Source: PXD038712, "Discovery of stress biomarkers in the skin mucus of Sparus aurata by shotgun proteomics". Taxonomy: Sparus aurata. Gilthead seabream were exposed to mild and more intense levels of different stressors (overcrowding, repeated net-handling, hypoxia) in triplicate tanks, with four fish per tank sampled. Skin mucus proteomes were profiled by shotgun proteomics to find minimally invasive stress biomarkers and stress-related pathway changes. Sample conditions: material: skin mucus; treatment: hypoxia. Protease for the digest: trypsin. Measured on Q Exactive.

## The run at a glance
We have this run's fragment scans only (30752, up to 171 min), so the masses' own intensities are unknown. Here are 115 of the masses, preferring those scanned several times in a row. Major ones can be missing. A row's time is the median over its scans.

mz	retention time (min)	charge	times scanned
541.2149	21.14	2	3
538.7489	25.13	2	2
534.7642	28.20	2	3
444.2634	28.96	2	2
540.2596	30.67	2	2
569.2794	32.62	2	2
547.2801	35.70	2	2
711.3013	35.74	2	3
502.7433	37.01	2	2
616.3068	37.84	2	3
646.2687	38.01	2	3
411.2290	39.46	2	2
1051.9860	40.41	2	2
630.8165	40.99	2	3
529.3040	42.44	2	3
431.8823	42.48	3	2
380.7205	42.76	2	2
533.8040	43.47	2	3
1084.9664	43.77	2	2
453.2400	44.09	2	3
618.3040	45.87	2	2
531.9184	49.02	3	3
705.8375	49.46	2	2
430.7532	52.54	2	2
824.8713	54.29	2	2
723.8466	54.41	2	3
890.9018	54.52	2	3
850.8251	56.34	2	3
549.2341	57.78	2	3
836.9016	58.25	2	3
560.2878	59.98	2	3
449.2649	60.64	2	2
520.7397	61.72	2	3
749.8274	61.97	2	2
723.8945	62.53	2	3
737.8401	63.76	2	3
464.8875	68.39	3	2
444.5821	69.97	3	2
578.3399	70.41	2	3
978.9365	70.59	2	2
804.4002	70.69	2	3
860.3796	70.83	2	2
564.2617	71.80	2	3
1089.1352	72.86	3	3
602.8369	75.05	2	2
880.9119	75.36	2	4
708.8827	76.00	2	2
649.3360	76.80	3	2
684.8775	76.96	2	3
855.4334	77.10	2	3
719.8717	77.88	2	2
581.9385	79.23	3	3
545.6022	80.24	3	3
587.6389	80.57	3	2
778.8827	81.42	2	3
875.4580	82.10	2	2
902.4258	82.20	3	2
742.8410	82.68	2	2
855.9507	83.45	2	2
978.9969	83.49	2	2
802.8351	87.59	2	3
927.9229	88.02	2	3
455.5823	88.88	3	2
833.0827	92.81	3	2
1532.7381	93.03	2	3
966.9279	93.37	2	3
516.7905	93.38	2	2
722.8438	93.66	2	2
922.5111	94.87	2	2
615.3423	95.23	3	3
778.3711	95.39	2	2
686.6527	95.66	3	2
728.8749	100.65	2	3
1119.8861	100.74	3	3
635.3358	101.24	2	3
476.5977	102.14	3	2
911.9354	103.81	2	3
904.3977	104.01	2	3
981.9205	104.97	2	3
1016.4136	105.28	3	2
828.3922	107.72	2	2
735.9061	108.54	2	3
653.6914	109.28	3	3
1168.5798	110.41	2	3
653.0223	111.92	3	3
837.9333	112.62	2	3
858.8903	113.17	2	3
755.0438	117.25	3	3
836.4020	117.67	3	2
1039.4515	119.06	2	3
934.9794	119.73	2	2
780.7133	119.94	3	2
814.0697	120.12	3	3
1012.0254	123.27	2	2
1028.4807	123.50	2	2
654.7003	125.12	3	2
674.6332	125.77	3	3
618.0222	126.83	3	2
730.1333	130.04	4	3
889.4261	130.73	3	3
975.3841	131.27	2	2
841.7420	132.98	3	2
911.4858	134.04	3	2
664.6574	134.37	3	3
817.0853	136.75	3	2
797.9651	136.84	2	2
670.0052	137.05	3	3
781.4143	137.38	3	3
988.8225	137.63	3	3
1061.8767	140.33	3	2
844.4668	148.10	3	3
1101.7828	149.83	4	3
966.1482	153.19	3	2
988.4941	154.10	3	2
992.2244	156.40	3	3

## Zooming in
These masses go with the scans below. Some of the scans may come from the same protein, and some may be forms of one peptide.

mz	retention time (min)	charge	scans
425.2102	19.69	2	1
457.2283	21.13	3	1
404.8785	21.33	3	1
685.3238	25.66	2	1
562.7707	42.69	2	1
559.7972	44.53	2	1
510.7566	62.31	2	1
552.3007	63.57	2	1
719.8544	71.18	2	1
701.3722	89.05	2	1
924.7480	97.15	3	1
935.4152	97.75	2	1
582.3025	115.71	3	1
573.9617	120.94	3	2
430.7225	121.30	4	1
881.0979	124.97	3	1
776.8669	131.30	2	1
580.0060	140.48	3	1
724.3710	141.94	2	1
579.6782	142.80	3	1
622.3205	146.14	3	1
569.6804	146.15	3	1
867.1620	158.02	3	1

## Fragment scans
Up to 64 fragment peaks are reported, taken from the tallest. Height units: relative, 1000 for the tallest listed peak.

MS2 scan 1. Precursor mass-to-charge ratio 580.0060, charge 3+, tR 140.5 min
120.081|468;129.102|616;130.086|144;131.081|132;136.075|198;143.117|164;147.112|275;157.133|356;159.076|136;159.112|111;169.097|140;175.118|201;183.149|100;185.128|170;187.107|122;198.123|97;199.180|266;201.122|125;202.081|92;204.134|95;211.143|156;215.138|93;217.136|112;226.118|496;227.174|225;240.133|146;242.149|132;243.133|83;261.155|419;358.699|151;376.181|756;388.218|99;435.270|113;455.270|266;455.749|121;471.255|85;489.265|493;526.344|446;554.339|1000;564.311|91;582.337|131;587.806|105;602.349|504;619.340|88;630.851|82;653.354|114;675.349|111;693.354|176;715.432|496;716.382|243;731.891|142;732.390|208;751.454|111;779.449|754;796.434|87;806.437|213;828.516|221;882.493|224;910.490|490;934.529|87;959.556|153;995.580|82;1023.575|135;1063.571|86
Explained peaks: 147.112 y1; 204.134 y2; 261.155 y3; 131.081 y3^2; 376.181 y4; 489.265 y5; 602.349 y6; 715.432 y7; 828.516 y8; 959.556 y9; 455.270 b4; 554.339 b5; 779.449 b7; 910.490 b8; 455.749 b8^2; 1023.575 b9; 129.102 y1-H2O; 130.086 y1-NH3; 187.107 y2-NH3; 526.344 a5; 751.454 a7; 882.493 a8; 995.580 a9; 198.123 int PQ-CO; 199.180 int LI-CO; 226.118 int PQ; 227.174 int LI; 242.149 int LQ
Matches:
* RLQGVPQMLILLN[Deamidated]GGK [confident]
From: Collagen type VI alpha 3 chain (COL6A3, A0A671VCD1)

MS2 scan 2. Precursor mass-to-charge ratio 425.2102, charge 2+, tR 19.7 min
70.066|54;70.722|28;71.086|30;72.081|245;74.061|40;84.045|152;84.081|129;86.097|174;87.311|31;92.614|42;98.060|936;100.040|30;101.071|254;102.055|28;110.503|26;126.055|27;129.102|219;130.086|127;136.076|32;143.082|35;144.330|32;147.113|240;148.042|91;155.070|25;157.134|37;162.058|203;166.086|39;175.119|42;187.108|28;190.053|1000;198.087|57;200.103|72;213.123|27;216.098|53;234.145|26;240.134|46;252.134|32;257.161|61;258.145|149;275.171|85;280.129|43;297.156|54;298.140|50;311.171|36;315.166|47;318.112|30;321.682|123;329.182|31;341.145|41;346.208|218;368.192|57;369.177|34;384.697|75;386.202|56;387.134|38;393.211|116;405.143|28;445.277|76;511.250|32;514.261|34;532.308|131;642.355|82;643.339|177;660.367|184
Explained peaks: 147.113 y1; 275.171 y2; 346.208 y3; 445.277 y4; 532.308 y5; 660.367 y6; 190.053 b1; 318.112 b2; 405.143 b3; 129.102 y1-H2O; 130.086 y1-NH3; 257.161 y2-H2O; 258.145 y2-NH3; 329.182 y3-NH3; 642.355 y6-H2O; 643.339 y6-NH3; 321.682 y6-H2O^2; 341.145 b3-CH4SO; 387.134 b3-H2O; 511.250 b5-CH4SO; 162.058 a1; 393.211 p-CH4SO^2; 187.108 int SV; 198.087 int QS-H2O; 200.103 int AQ; 216.098 int QS; 297.156 int QSV-H2O; 315.166 int QSV; 386.202 int QSVA; 72.081 imm V; 84.045 imm Q-NH3; 84.081 imm K-NH3; 101.071 imm Q
Matches:
* [Acetyl]-M[Oxidation]QSVAQK [confident]
From: Synaptophysin like 2 (SYPL2, A0A671TK32)

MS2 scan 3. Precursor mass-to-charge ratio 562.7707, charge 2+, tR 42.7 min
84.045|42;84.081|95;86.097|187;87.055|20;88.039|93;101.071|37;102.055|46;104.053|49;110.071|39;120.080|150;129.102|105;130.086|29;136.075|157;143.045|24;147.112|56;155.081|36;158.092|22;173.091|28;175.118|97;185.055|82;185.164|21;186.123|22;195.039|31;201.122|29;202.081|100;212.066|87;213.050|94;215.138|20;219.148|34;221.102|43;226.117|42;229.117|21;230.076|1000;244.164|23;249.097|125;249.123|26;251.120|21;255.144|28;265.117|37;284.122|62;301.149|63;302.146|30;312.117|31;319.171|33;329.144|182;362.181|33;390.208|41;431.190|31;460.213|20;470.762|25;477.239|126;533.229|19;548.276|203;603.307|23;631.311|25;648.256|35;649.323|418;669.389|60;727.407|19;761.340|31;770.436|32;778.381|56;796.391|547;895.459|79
Explained peaks: 175.118 y1; 319.171 y3; 390.208 y4; 477.239 y5; 548.276 y6; 649.323 y7; 796.391 y8; 895.459 y9; 230.076 b2; 329.144 b3; 158.092 y1-NH3; 302.146 y3-NH3; 460.213 y5-NH3; 631.311 y7-H2O; 778.381 y8-H2O; 212.066 b2-H2O; 213.050 b2-NH3; 312.117 b3-NH3; 88.039 a1; 202.081 a2; 301.149 a3; 155.081 int TA-H2O; 173.091 int TA; 249.123 int FT; 87.055 imm N; 120.080 imm F
Matches:
* DNVFTASAGSR [confident]
From: Collagen type VI alpha 3 chain (COL6A3, A0A671VCD1)

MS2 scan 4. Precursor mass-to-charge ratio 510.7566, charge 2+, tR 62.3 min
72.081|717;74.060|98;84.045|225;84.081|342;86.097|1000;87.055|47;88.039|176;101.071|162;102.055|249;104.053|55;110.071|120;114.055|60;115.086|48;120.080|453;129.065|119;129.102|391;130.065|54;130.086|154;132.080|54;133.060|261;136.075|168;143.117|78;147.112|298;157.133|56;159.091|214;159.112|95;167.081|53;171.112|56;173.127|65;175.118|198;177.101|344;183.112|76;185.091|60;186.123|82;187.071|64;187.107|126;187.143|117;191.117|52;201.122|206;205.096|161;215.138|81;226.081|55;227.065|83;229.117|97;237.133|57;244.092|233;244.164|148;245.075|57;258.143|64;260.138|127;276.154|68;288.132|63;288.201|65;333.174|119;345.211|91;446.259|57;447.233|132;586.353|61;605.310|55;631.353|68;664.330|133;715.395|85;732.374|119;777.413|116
Explained peaks: 147.112 y1; 276.154 y2; 333.174 y3; 446.259 y4; 664.330 y6; 777.413 y7; 244.092 b2; 129.102 y1-H2O; 130.086 y1-NH3; 258.143 y2-H2O; 226.081 b2-H2O; 227.065 b2-NH3; 88.039 a1; 84.045 imm E-H2O; 84.081 imm K-NH3; 86.097 imm L/I; 101.071 imm Q; 102.055 imm E; 104.053 imm M
Matches:
* DQLSMLGEK [confident]
From: Signal transducer and activator of transcription (LOC115587839, A0A671V6R4)

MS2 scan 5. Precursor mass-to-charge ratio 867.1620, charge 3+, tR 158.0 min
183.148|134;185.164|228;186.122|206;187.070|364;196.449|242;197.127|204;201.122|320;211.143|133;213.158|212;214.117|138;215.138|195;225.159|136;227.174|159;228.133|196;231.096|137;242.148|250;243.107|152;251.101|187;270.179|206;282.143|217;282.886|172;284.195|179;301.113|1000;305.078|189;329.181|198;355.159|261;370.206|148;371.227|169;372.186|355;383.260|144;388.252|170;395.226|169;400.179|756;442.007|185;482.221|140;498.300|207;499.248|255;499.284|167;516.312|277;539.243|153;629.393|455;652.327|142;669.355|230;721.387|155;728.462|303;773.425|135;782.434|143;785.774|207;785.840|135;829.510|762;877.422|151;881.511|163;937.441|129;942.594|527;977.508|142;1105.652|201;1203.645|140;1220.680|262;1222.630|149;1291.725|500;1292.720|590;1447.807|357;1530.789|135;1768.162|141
Explained peaks: 388.252 y3; 516.312 y4; 629.393 y5; 728.462 y6; 829.510 y7; 942.594 y8; 1105.652 y9; 1220.680 y10; 1291.725 y11; 1447.807 y13; 187.070 b2; 301.113 b3; 400.179 b4; 499.248 b5; 669.355 b7; 782.434 b8; 881.511 b9; 371.227 y3-NH3; 498.300 y4-H2O; 499.284 y4-NH3; 1203.645 y10-NH3; 482.221 b5-NH3; 539.243 b6-NH3; 652.327 b7-NH3; 372.186 a4; 185.164 int LV-CO; 186.122 int NV-CO; 197.127 int TL-H2O; 201.122 int TV; 213.158 int LV; 214.117 int NV; 215.138 int TL; 227.174 int IL; 228.133 int GVA; 242.148 int IQ; 270.179 int VGI; 284.195 int GIL; 329.181 int GTLG; 370.206 int IQQ; 383.260 int VGIL; 1292.720 y11 iso1
Matches:
* DANVVGILVGTLGVADYLTVIQQLK [confident]
From: 2-(3-amino-3-carboxypropyl)histidine synthase subunit 2 (dph2, A0A671TTZ1)

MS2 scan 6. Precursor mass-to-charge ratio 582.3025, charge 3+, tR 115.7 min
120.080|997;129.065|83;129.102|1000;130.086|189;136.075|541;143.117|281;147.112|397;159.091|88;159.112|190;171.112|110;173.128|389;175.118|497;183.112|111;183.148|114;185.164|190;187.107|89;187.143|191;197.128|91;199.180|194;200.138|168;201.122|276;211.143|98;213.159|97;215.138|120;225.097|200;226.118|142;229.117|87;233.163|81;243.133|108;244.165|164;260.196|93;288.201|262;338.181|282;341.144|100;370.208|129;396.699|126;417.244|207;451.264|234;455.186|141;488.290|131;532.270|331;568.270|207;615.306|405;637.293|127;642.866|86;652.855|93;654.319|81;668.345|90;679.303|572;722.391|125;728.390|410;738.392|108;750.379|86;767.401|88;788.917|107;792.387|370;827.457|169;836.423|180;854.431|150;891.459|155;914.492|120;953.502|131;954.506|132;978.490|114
Explained peaks: no assignments
Matches: no reliable match

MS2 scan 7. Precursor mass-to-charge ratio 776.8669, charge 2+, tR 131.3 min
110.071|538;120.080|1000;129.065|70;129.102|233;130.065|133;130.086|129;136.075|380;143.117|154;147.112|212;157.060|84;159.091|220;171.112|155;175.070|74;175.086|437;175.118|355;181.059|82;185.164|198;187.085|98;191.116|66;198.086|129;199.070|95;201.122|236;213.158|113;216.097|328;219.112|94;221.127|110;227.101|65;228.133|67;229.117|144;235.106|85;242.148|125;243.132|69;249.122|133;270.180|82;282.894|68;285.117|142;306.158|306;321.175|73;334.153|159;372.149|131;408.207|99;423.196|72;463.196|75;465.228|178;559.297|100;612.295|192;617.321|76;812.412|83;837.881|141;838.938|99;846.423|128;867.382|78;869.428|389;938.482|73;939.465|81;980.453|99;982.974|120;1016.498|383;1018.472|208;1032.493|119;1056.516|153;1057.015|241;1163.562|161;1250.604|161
Explained peaks: 147.112 y1; 321.175 y3; 408.207 y4; 465.228 y5; 612.295 y6; 812.412 y8; 869.428 y9; 1016.498 y10; 1163.562 y11; 1250.604 y12; 175.070 b2; 129.102 y1-H2O; 130.086 y1-NH3; 157.060 b2-H2O; 285.117 b3-H2O; 372.149 b4-H2O; 120.080 imm F
Matches:
* SSQSFFGSLFGSSSK [confident]
From: N-ethylmaleimide-sensitive factor attachment protein, alpha b (NAPA, A0A671XP81)

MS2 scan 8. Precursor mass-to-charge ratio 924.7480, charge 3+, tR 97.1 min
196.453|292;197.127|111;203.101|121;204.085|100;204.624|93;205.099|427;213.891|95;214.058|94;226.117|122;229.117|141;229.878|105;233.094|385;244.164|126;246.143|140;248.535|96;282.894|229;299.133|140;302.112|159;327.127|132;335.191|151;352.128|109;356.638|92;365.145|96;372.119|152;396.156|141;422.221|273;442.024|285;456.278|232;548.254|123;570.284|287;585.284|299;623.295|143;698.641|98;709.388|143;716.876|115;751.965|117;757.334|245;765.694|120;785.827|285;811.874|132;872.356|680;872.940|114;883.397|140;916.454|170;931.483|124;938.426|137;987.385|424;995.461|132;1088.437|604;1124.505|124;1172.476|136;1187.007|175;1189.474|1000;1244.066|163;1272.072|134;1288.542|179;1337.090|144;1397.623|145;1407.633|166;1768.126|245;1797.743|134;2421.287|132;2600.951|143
Explained peaks: no assignments
Matches: unidentified
Part of the spectrum fits: TMYGLDSGIQSGATTVTTDDGDYSTSK [z=3] - 233.094 b2; 335.191 y3; 396.156 b3; 585.284 y5; 757.334 y7; 938.426 b9; 987.385 y9; 1088.437 y10

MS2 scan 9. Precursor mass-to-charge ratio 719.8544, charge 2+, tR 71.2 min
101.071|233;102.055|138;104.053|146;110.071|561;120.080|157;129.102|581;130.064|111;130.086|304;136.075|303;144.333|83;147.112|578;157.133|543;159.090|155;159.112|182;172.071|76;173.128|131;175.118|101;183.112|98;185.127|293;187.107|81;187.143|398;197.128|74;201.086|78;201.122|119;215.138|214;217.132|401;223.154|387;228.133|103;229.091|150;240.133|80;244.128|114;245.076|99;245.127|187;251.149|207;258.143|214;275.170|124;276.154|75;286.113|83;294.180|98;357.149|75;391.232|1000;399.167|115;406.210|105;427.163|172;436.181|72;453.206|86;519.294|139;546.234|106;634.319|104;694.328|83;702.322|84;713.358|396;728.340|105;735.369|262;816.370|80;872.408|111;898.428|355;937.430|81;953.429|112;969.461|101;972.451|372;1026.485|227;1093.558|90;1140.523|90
Explained peaks: 147.112 y1; 275.170 y2; 406.210 y3; 519.294 y4; 634.319 y5; 735.369 y6; 898.428 y7; 969.461 y8; 1026.485 y9; 1140.523 y10; 185.127 b2; 129.102 y1-H2O; 130.086 y1-NH3; 258.143 y2-NH3; 453.206 b5-NH3; 157.133 a2; 286.113 int NNG; 357.149 int NNGA; 101.071 imm Q; 104.053 imm M; 136.075 imm Y
Matches:
* ALNNGAYTDLMQK [confident]
From: Palmitoyl-protein thioesterase 1 (PPT1, A0A671U3Z8)

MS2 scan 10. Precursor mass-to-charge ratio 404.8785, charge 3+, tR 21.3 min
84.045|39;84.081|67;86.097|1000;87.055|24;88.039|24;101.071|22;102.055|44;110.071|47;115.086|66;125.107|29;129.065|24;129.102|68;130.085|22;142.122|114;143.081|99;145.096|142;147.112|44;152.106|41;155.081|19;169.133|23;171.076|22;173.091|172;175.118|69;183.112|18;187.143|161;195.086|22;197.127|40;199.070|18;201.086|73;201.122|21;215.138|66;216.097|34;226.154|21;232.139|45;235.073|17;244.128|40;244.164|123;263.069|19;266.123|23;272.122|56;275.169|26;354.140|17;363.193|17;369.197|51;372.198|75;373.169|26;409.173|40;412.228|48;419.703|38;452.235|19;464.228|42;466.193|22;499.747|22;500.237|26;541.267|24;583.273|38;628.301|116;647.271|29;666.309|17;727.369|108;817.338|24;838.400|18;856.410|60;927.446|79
Explained peaks: 147.112 y1; 275.169 y2; 412.228 y3; 541.267 y4; 628.301 y5; 727.369 y6; 856.410 y7; 927.446 y8; 464.228 y8^2; 499.747 y9^2; 215.138 b2; 129.102 y1-H2O; 130.085 y1-NH3; 838.400 y7-H2O; 419.703 y7-H2O^2; 197.127 b2-H2O; 187.143 a2; 115.086 int AA-CO; 143.081 int AA; 145.096 int TA-CO; 155.081 int TA-H2O; 173.091 int TA; 201.086 int AE; 244.128 int TAA; 266.123 int HQ; 272.122 int AAE; 354.140 int SEH; 373.169 int TAAE; 84.045 imm E-H2O; 84.081 imm K-NH3; 86.097 imm L/I; 101.071 imm Q; 102.055 imm E; 110.071 imm H
Matches:
* ITAAEVSEHQK [confident]
From: Serrate, RNA effector molecule (SRRT, A0A671VFC3)

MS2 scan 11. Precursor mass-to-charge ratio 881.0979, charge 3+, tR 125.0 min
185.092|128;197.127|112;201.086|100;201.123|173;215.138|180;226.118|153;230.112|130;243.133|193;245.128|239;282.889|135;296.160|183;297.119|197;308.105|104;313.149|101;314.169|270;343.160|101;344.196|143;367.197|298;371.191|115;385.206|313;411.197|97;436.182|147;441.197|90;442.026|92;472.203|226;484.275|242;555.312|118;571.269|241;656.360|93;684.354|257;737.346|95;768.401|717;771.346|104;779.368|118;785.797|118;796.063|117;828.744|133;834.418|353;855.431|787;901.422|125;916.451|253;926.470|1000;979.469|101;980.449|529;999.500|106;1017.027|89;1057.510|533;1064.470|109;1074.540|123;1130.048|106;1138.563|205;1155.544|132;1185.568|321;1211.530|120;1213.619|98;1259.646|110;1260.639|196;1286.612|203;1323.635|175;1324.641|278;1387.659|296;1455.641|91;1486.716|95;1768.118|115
Explained peaks: 768.401 y6; 855.431 y7; 926.470 y8; 1057.510 y9; 1185.568 y10; 1286.612 y11; 1387.659 y12; 1486.716 y13; 979.469 y18^2; 243.133 b2; 314.169 b3; 385.206 b4; 484.275 b5; 555.312 b6; 684.354 b7; 1155.544 b12; 296.160 b3-H2O; 367.197 b4-H2O; 215.138 a2; 656.360 a7; 185.092 int SP; 201.086 int AE; 201.123 int VT; 230.112 int TQ; 343.160 int PASS; 371.191 int AVAE; 472.203 int PASSE; 571.269 int PASSEV
Matches:
* ELAAVAEPASSEVTTQMASPSYFVR [confident]
From: Perilipin (plin3, A0A671XBN6)

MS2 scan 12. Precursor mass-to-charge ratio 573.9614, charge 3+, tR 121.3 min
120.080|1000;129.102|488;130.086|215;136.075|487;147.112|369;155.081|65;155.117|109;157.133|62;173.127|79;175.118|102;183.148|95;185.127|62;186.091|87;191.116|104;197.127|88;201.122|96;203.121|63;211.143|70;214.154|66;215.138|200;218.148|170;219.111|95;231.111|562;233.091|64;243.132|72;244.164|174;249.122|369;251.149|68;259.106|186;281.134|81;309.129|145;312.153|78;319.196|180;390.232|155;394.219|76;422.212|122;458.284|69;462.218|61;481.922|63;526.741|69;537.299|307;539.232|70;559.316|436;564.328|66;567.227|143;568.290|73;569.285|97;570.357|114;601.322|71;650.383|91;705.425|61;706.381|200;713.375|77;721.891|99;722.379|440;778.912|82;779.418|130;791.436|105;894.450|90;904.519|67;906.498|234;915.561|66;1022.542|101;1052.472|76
Explained peaks: 147.112 y1; 218.148 y2; 319.196 y3; 390.232 y4; 537.299 y5; 650.383 y6; 779.418 y7; 894.450 y8; 1022.542 y9; 722.379 y14^2; 481.922 y14^3; 129.102 y1-H2O; 130.086 y1-NH3; 201.122 y2-NH3; 559.316 y10-H2O^2; 713.375 y14-H2O^2; 259.106 b2-H2O; 567.227 b6-H2O; 462.218 b9-H2O^2; 1052.472 b10-H2O; 526.741 b10-H2O^2; 249.122 a2; 191.116 int FA-CO; 215.138 int EI-CO; 219.111 int FA; 243.132 int EI; 251.149 int HI; 309.129 int GGGH; 120.080 imm F
Matches:
* EFGGGHIKDEIFATAK [confident]
From: Twinfilin-1 (TWF1, A0A671YCK4)

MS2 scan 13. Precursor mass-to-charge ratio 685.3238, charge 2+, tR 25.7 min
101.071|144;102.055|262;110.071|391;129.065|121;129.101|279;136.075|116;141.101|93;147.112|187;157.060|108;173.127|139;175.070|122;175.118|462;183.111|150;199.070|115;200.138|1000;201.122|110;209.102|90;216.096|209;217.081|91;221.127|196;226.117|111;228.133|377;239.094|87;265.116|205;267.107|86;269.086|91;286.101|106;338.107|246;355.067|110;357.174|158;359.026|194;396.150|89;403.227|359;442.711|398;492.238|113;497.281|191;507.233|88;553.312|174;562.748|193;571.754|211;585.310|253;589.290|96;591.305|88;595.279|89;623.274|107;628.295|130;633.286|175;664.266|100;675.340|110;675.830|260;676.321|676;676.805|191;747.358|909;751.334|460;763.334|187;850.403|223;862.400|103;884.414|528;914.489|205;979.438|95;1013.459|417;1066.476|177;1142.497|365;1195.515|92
Explained peaks: 175.118 y1; 403.227 y3; 589.290 y5; 676.321 y6; 747.358 y7; 884.414 y8; 442.711 y8^2; 1013.459 y9; 507.233 y9^2; 1142.497 y10; 571.754 y10^2; 628.295 y11^2; 228.133 b2; 357.174 b3; 623.274 b5; 1066.476 b10; 1195.515 b11; 562.748 y10-H2O^2; 763.334 b7-H2O; 200.138 a2; 595.279 a5; 676.805 p-NH3^2; 209.102 int HA; 267.107 int EH; 396.150 int EEH; 102.055 imm E; 110.071 imm H
Matches:
* NIEEHASADVER [confident]
From: small monomeric GTPase (RAB8A, A0A671VIY7)

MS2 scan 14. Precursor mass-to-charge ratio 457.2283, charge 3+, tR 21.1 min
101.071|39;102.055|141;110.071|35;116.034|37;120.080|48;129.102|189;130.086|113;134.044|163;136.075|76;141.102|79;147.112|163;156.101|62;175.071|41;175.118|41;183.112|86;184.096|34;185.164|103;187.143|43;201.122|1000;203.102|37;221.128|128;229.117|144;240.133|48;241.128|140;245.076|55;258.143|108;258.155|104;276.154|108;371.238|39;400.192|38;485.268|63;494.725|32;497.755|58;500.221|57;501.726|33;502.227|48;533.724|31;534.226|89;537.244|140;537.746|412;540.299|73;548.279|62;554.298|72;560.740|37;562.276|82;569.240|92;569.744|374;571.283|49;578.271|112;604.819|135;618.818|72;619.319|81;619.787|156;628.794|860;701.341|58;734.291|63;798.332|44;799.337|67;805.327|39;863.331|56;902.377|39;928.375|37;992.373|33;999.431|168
Explained peaks: 134.044 y1; 734.291 y6; 805.327 y7; 902.377 y8; 999.431 y9; 500.221 y9^2; 578.271 y10^2; 628.794 y11^2; 371.238 b3; 554.298 b10^2; 618.818 b11^2; 116.034 y1-H2O; 245.076 y2-H2O; 619.787 y11-H2O^2; 187.143 a2; 102.055 imm E; 619.319 b11^2 iso1
Matches:
* ITRPPAGREEED [confident]
From: Twinfilin-1 (TWF1, A0A671YCK4)

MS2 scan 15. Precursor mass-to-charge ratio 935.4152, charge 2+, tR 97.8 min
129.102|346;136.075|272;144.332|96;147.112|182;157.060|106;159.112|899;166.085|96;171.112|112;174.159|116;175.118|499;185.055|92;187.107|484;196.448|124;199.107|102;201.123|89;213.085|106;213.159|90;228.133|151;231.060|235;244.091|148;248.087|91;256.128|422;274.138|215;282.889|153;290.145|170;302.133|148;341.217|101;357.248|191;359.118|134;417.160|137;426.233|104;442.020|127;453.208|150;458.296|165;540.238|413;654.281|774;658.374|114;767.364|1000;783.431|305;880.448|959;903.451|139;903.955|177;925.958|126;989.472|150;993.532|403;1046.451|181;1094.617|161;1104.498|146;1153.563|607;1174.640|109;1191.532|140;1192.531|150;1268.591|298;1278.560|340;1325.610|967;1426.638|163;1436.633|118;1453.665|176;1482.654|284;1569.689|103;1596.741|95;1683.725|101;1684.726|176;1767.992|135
Explained peaks: 175.118 y1; 290.145 y2; 453.208 y3; 540.238 y4; 654.281 y5; 767.364 y6; 880.448 y7; 993.532 y8; 1153.563 y9; 1268.591 y10; 1325.610 y11; 1453.665 y12; 1683.725 y14; 187.107 b2; 302.133 b3; 417.160 b4; 1436.633 y12-NH3; 159.112 a2; 274.138 a3; 228.133 int LN; 231.060 int DD; 244.091 int DQ; 341.217 int LLN; 359.118 int DDQ; 136.075 imm Y; 1684.726 y14 iso1
Matches:
* SVDDQGDC[Carbamidomethyl]LLLNSYDR [confident]
From: Phosphatidylinositol 5-phosphate 4-kinase type-2 gamma (PIP4K2C, A0A671VAG0)

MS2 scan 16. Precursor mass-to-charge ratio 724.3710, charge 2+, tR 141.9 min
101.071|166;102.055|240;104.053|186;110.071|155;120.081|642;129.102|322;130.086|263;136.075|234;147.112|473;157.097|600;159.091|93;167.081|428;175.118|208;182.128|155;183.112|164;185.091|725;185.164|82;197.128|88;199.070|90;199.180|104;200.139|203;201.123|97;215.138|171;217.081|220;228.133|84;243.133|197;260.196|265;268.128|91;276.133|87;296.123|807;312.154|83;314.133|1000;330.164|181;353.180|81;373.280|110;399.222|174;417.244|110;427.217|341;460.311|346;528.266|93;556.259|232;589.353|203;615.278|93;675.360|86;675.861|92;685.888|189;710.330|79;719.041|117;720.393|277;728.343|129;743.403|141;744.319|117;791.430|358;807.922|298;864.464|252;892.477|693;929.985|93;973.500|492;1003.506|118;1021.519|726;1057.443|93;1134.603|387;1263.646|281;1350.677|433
Explained peaks: 147.112 y1; 260.196 y2; 373.280 y3; 460.311 y4; 589.353 y5; 720.393 y6; 791.430 y7; 892.477 y8; 1021.519 y9; 1134.603 y10; 1263.646 y11; 1350.677 y12; 185.091 b2; 314.133 b3; 427.217 b4; 556.259 b5; 728.343 b7; 129.102 y1-H2O; 130.086 y1-NH3; 1003.506 y9-H2O; 167.081 b2-H2O; 296.123 b3-H2O; 710.330 b7-H2O; 1057.443 b10-H2O; 157.097 a2; 399.222 a4; 528.266 a5; 183.112 int SL-H2O; 199.070 int SE-H2O; 201.123 int SL; 215.138 int EL-CO; 217.081 int SE; 243.133 int EL; 312.154 int SEL-H2O; 330.164 int SEL; 102.055 imm E; 104.053 imm M
Matches:
* PSELETAMESLIK [confident]
From: S100 calcium binding protein A10a (LOC115578378, A0A671UNN3)

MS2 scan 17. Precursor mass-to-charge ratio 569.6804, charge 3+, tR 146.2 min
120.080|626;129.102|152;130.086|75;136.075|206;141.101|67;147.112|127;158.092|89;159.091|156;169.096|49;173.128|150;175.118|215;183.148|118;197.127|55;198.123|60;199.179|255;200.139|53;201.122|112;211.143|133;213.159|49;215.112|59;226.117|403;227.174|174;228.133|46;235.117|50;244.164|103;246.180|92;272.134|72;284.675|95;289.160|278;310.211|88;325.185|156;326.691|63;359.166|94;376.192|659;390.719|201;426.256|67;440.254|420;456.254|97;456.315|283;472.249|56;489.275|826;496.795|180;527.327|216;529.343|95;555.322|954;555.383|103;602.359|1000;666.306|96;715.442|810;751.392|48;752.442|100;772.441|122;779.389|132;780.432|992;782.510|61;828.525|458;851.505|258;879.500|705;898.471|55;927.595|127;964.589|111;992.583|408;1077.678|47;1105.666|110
Explained peaks: 175.118 y1; 289.160 y3; 376.192 y4; 489.275 y5; 602.359 y6; 715.442 y7; 828.525 y8; 927.595 y9; 456.254 b4; 555.322 b5; 326.691 b6^2; 780.432 b7; 390.719 b7^2; 879.500 b8; 440.254 b8^2; 992.583 b9; 496.795 b9^2; 1105.666 b10; 158.092 y1-NH3; 215.112 y2-NH3; 272.134 y3-NH3; 359.166 y4-NH3; 472.249 y5-NH3; 527.327 a5; 752.442 a7; 851.505 a8; 964.589 a9; 1077.678 a10; 173.128 int LS-CO; 197.127 int VP; 198.123 int PQ-CO; 199.179 int LI-CO; 200.139 int QV-CO; 201.122 int LS; 213.159 int VL; 226.117 int PQ; 227.174 int LI; 228.133 int QV; 325.185 int VPQ
Matches:
* RLEGVPQVLILLSGGR [confident]
From: Collagen type VI alpha 3 chain (COL6A3, A0A671VCD1)

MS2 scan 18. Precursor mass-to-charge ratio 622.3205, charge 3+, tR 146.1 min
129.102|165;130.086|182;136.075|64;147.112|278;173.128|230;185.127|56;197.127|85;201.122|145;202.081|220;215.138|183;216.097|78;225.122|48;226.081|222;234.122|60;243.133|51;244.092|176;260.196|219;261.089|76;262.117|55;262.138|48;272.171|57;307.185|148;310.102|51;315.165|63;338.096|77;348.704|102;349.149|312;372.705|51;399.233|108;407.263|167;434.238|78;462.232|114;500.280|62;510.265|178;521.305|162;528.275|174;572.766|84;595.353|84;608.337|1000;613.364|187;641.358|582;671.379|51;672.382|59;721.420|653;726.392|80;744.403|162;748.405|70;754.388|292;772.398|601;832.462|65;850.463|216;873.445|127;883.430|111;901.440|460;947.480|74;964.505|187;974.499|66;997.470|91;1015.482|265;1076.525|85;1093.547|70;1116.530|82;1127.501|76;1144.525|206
Explained peaks: 147.112 y1; 260.196 y2; 407.263 y3; 521.305 y4; 608.337 y5; 721.420 y6; 850.463 y7; 964.505 y8; 1093.547 y9; 243.133 b2; 399.233 b3; 528.275 b4; 641.358 b5; 772.398 b6; 901.440 b7; 1015.482 b8; 1144.525 b9; 572.766 b9^2; 129.102 y1-H2O; 130.086 y1-NH3; 947.480 y8-NH3; 1076.525 y9-NH3; 225.122 b2-H2O; 510.265 b4-H2O; 754.388 b6-H2O; 883.430 b7-H2O; 997.470 b8-H2O; 1127.501 b9-NH3; 215.138 a2; 500.280 a4; 613.364 a5; 744.403 a6; 873.445 a7; 1116.530 a9; 173.128 int LS-CO; 201.122 int LS; 202.081 int SN; 216.097 int EN-CO; 226.081 int EN-H2O; 234.122 int NF-CO; 244.092 int EN; 261.089 int ME; 262.117 int NF; 315.165 int LSN; 349.149 int SNF; 462.232 int LSNF
Matches:
* ELRELMENELSNFLK [confident]
From: S100 calcium binding protein A10a (LOC115578378, A0A671UNN3)

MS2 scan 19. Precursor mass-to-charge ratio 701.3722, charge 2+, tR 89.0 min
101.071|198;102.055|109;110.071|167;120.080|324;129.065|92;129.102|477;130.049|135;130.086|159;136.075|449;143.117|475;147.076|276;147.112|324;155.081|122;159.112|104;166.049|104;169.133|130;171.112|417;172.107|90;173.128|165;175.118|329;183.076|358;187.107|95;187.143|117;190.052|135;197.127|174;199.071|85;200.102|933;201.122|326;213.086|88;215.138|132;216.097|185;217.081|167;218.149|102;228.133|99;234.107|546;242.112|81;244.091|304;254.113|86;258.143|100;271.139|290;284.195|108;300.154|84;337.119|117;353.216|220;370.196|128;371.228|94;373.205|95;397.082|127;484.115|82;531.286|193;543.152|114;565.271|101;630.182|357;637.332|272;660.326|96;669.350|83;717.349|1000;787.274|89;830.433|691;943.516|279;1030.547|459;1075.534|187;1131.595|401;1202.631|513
Explained peaks: 175.118 y1; 531.286 y4; 660.326 y5; 717.349 y6; 830.433 y7; 943.516 y8; 1030.547 y9; 1131.595 y10; 1202.631 y11; 200.102 b2; 271.139 b3; 183.076 b2-NH3; 254.113 b3-NH3; 172.107 a2; 284.195 int LLG; 300.154 int LGE; 371.228 int SLLG; 373.205 int ATSL; 101.071 imm Q; 102.055 imm E
Matches:
* AQATSLLGELNER [confident]
From: NF-kappa-B essential modulator (ikbkg, A0A671TTF8)

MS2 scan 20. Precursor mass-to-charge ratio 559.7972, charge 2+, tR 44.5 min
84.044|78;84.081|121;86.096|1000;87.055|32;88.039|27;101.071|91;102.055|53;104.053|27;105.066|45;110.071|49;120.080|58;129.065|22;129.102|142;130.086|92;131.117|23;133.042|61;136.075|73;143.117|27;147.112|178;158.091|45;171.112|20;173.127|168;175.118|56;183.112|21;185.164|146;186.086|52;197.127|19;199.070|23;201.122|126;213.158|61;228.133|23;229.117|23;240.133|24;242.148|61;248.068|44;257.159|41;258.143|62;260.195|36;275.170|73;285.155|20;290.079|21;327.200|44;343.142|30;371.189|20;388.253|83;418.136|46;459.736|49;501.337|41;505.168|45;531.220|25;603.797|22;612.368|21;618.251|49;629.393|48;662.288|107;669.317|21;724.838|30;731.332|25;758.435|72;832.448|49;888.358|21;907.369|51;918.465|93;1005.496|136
Explained peaks: 147.112 y1; 275.170 y2; 388.253 y3; 501.337 y4; 629.393 y5; 758.435 y6; 918.465 y7; 459.736 y7^2; 1005.496 y8; 201.122 b2; 618.251 b5; 731.332 b6; 129.102 y1-H2O; 130.086 y1-NH3; 257.159 y2-H2O; 258.143 y2-NH3; 612.368 y5-NH3; 183.112 b2-H2O; 343.142 b3-H2O; 173.127 a2; 242.148 int QI; 248.068 int SC[Carbamidomethyl]; 290.079 int C[Carbamidomethyl]E; 371.189 int EQI; 418.136 int C[Carbamidomethyl]EQ; 505.168 int SC[Carbamidomethyl]EQ; 531.220 int C[Carbamidomethyl]EQI; 84.044 imm E-H2O; 84.081 imm K-NH3; 86.096 imm L/I; 101.071 imm Q; 102.055 imm E; 133.042 imm C(cam)
Matches:
* ISC[Carbamidomethyl]EQILQK [confident]
From: Cellular retinoic acid-binding protein 1 (CRABP2, A0A671WJ75)

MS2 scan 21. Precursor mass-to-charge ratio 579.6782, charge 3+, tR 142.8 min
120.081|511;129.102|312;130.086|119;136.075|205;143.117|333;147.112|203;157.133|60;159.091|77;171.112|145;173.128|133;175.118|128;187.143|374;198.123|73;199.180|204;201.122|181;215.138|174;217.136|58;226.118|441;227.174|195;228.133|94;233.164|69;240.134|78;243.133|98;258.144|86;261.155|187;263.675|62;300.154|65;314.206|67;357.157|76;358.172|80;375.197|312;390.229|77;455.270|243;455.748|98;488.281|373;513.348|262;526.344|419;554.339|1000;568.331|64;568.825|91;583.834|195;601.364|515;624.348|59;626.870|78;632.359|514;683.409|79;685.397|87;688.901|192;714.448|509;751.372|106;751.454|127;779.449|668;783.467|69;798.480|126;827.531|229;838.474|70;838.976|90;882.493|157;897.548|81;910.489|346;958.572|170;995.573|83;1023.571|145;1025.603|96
Compared with scan 1, this peptide measures about 0.98 Da lighter. Shared peaks include scan 1's b4, b5, b7, b8, b8^2, b9, y1 and y3. Shifted by that mass: scan 1's y4 to 375.197, y5 to 488.281, y6 to 601.364, y7 to 714.448, y8 to 827.531.
Explained peaks: 147.112 y1; 261.155 y3; 375.197 y4; 488.281 y5; 601.364 y6; 714.448 y7; 827.531 y8; 958.572 y9; 455.270 b4; 554.339 b5; 779.449 b7; 390.229 b7^2; 910.489 b8; 455.748 b8^2; 1023.571 b9; 129.102 y1-H2O; 130.086 y1-NH3; 358.172 y4-NH3; 583.834 y11-NH3^2; 526.344 a5; 751.454 a7; 882.493 a8; 995.573 a9; 198.123 int PQ-CO; 199.180 int LI-CO; 226.118 int PQ; 227.174 int LI; 228.133 int LN; 357.157 int PQM
Matches:
* RLQGVPQMLILLNGGK [confident]
From: Collagen type VI alpha 3 chain (COL6A3, A0A671VCD1)

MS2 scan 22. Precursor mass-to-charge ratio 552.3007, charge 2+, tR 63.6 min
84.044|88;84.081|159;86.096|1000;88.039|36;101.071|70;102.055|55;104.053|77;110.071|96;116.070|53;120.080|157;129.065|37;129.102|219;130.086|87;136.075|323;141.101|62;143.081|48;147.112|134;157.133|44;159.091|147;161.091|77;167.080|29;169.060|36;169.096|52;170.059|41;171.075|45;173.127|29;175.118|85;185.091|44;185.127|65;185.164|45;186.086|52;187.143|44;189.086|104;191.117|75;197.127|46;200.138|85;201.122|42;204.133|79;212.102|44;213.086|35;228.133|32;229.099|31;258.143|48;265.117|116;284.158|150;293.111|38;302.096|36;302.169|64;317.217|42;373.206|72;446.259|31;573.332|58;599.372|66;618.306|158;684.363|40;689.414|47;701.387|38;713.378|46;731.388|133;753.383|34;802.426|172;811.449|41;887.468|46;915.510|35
Explained peaks: 147.112 y1; 204.133 y2; 317.217 y3; 446.259 y4; 618.306 y6; 731.388 y7; 802.426 y8; 915.510 y9; 189.086 b2; 302.169 b3; 373.206 b4; 129.102 y1-H2O; 130.086 y1-NH3; 713.378 y7-H2O; 171.075 b2-H2O; 284.158 b3-H2O; 161.091 a2; 157.133 int IA-CO; 185.127 int IA; 302.096 int GDE; 84.044 imm E-H2O; 84.081 imm K-NH3; 86.096 imm L/I; 88.039 imm D; 102.055 imm E
Matches:
* STIAIGDELGK [confident]
From: Methylosome protein WDR77 (wdr77, A0A671TSP8)

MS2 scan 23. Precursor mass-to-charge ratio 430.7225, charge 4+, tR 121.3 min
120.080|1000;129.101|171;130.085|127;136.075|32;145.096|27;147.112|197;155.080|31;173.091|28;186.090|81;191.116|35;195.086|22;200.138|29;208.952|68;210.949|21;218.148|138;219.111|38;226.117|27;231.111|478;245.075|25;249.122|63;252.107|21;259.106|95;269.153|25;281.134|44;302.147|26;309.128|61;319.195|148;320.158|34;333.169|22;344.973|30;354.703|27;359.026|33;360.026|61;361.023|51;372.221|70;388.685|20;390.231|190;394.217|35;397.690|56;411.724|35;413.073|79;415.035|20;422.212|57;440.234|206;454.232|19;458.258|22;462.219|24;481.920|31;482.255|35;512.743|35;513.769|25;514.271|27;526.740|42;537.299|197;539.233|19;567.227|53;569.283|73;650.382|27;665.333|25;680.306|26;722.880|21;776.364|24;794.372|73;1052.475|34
The same neutral mass as scan 12, at another charge and at about the same time. The peaks in common include scan 12's y1, y2, y3, y4, y5, y6 and y14^3.
Explained peaks: 147.112 y1; 218.148 y2; 319.195 y3; 390.231 y4; 537.299 y5; 269.153 y5^2; 650.382 y6; 481.920 y14^3; 129.101 y1-H2O; 130.085 y1-NH3; 200.138 y2-H2O; 372.221 y4-H2O; 259.106 b2-H2O; 567.227 b6-H2O; 680.306 b7-H2O; 462.219 b9-H2O^2; 1052.475 b10-H2O; 526.740 b10-H2O^2; 249.122 a2; 145.096 int AT-CO; 155.080 int AT-H2O; 173.091 int AT; 191.116 int FA-CO; 195.086 int GH; 219.111 int FA; 245.075 int DE; 252.107 int GGH; 302.147 int FAT-H2O; 309.128 int GGGH; 320.158 int FAT; 120.080 imm F; 482.255 y14^3 iso1
Matches:
* EFGGGHIKDEIFATAK [probable]
From: Twinfilin-1 (TWF1, A0A671YCK4)

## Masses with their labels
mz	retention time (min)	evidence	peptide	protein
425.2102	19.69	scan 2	[Acetyl]-M[Oxidation]QSVAQK	SYPL2
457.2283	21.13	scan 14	ITRPPAGREEED	TWF1
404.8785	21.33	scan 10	ITAAEVSEHQK	SRRT
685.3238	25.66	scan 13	NIEEHASADVER	RAB8A
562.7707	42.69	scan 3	DNVFTASAGSR	COL6A3
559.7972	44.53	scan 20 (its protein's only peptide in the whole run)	ISC[Carbamidomethyl]EQILQK	CRABP2 (rests on one peptide)
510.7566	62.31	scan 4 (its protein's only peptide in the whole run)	DQLSMLGEK	Signal transducer and activator of transcription (A0A671V6R4) (rests on one peptide)
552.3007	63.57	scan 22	STIAIGDELGK	wdr77
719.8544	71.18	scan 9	ALNNGAYTDLMQK	PPT1
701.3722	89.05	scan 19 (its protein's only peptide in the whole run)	AQATSLLGELNER	ikbkg (rests on one peptide)
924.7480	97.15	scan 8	unknown	-
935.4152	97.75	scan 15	SVDDQGDC[Carbamidomethyl]LLLNSYDR	PIP4K2C
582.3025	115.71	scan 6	unknown	-
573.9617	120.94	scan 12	EFGGGHIKDEIFATAK	TWF1
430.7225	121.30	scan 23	EFGGGHIKDEIFATAK	TWF1
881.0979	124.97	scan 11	ELAAVAEPASSEVTTQMASPSYFVR	plin3
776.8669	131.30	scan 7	SSQSFFGSLFGSSSK	NAPA
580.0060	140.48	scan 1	RLQGVPQMLILLN[Deamidated]GGK	COL6A3
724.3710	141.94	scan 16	PSELETAMESLIK	S100 calcium binding protein A10a (A0A671UNN3)
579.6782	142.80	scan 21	RLQGVPQMLILLNGGK	COL6A3
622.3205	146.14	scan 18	ELRELMENELSNFLK	S100 calcium binding protein A10a (A0A671UNN3)
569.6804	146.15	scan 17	RLEGVPQVLILLSGGR	COL6A3
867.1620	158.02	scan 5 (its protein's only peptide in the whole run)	DANVVGILVGTLGVADYLTVIQQLK	dph2 (rests on one peptide)

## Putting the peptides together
- Scans 1, 3, 17 and 21: 3 peptides of Collagen type VI alpha 3 chain (COL6A3, A0A671VCD1). These scans cover residues 137-152 and 334-360 of its 2789 residues.
- Scans 12, 14 and 23: 2 peptides of Twinfilin-1 (TWF1, A0A671YCK4). These scans cover residues 112-127 and 339-350 of its 350 residues.
- Scans 16 and 18: 2 peptides of S100 calcium binding protein A10a (LOC115578378, A0A671UNN3). These scans cover residues 65-77 and 96-110 of its 163 residues.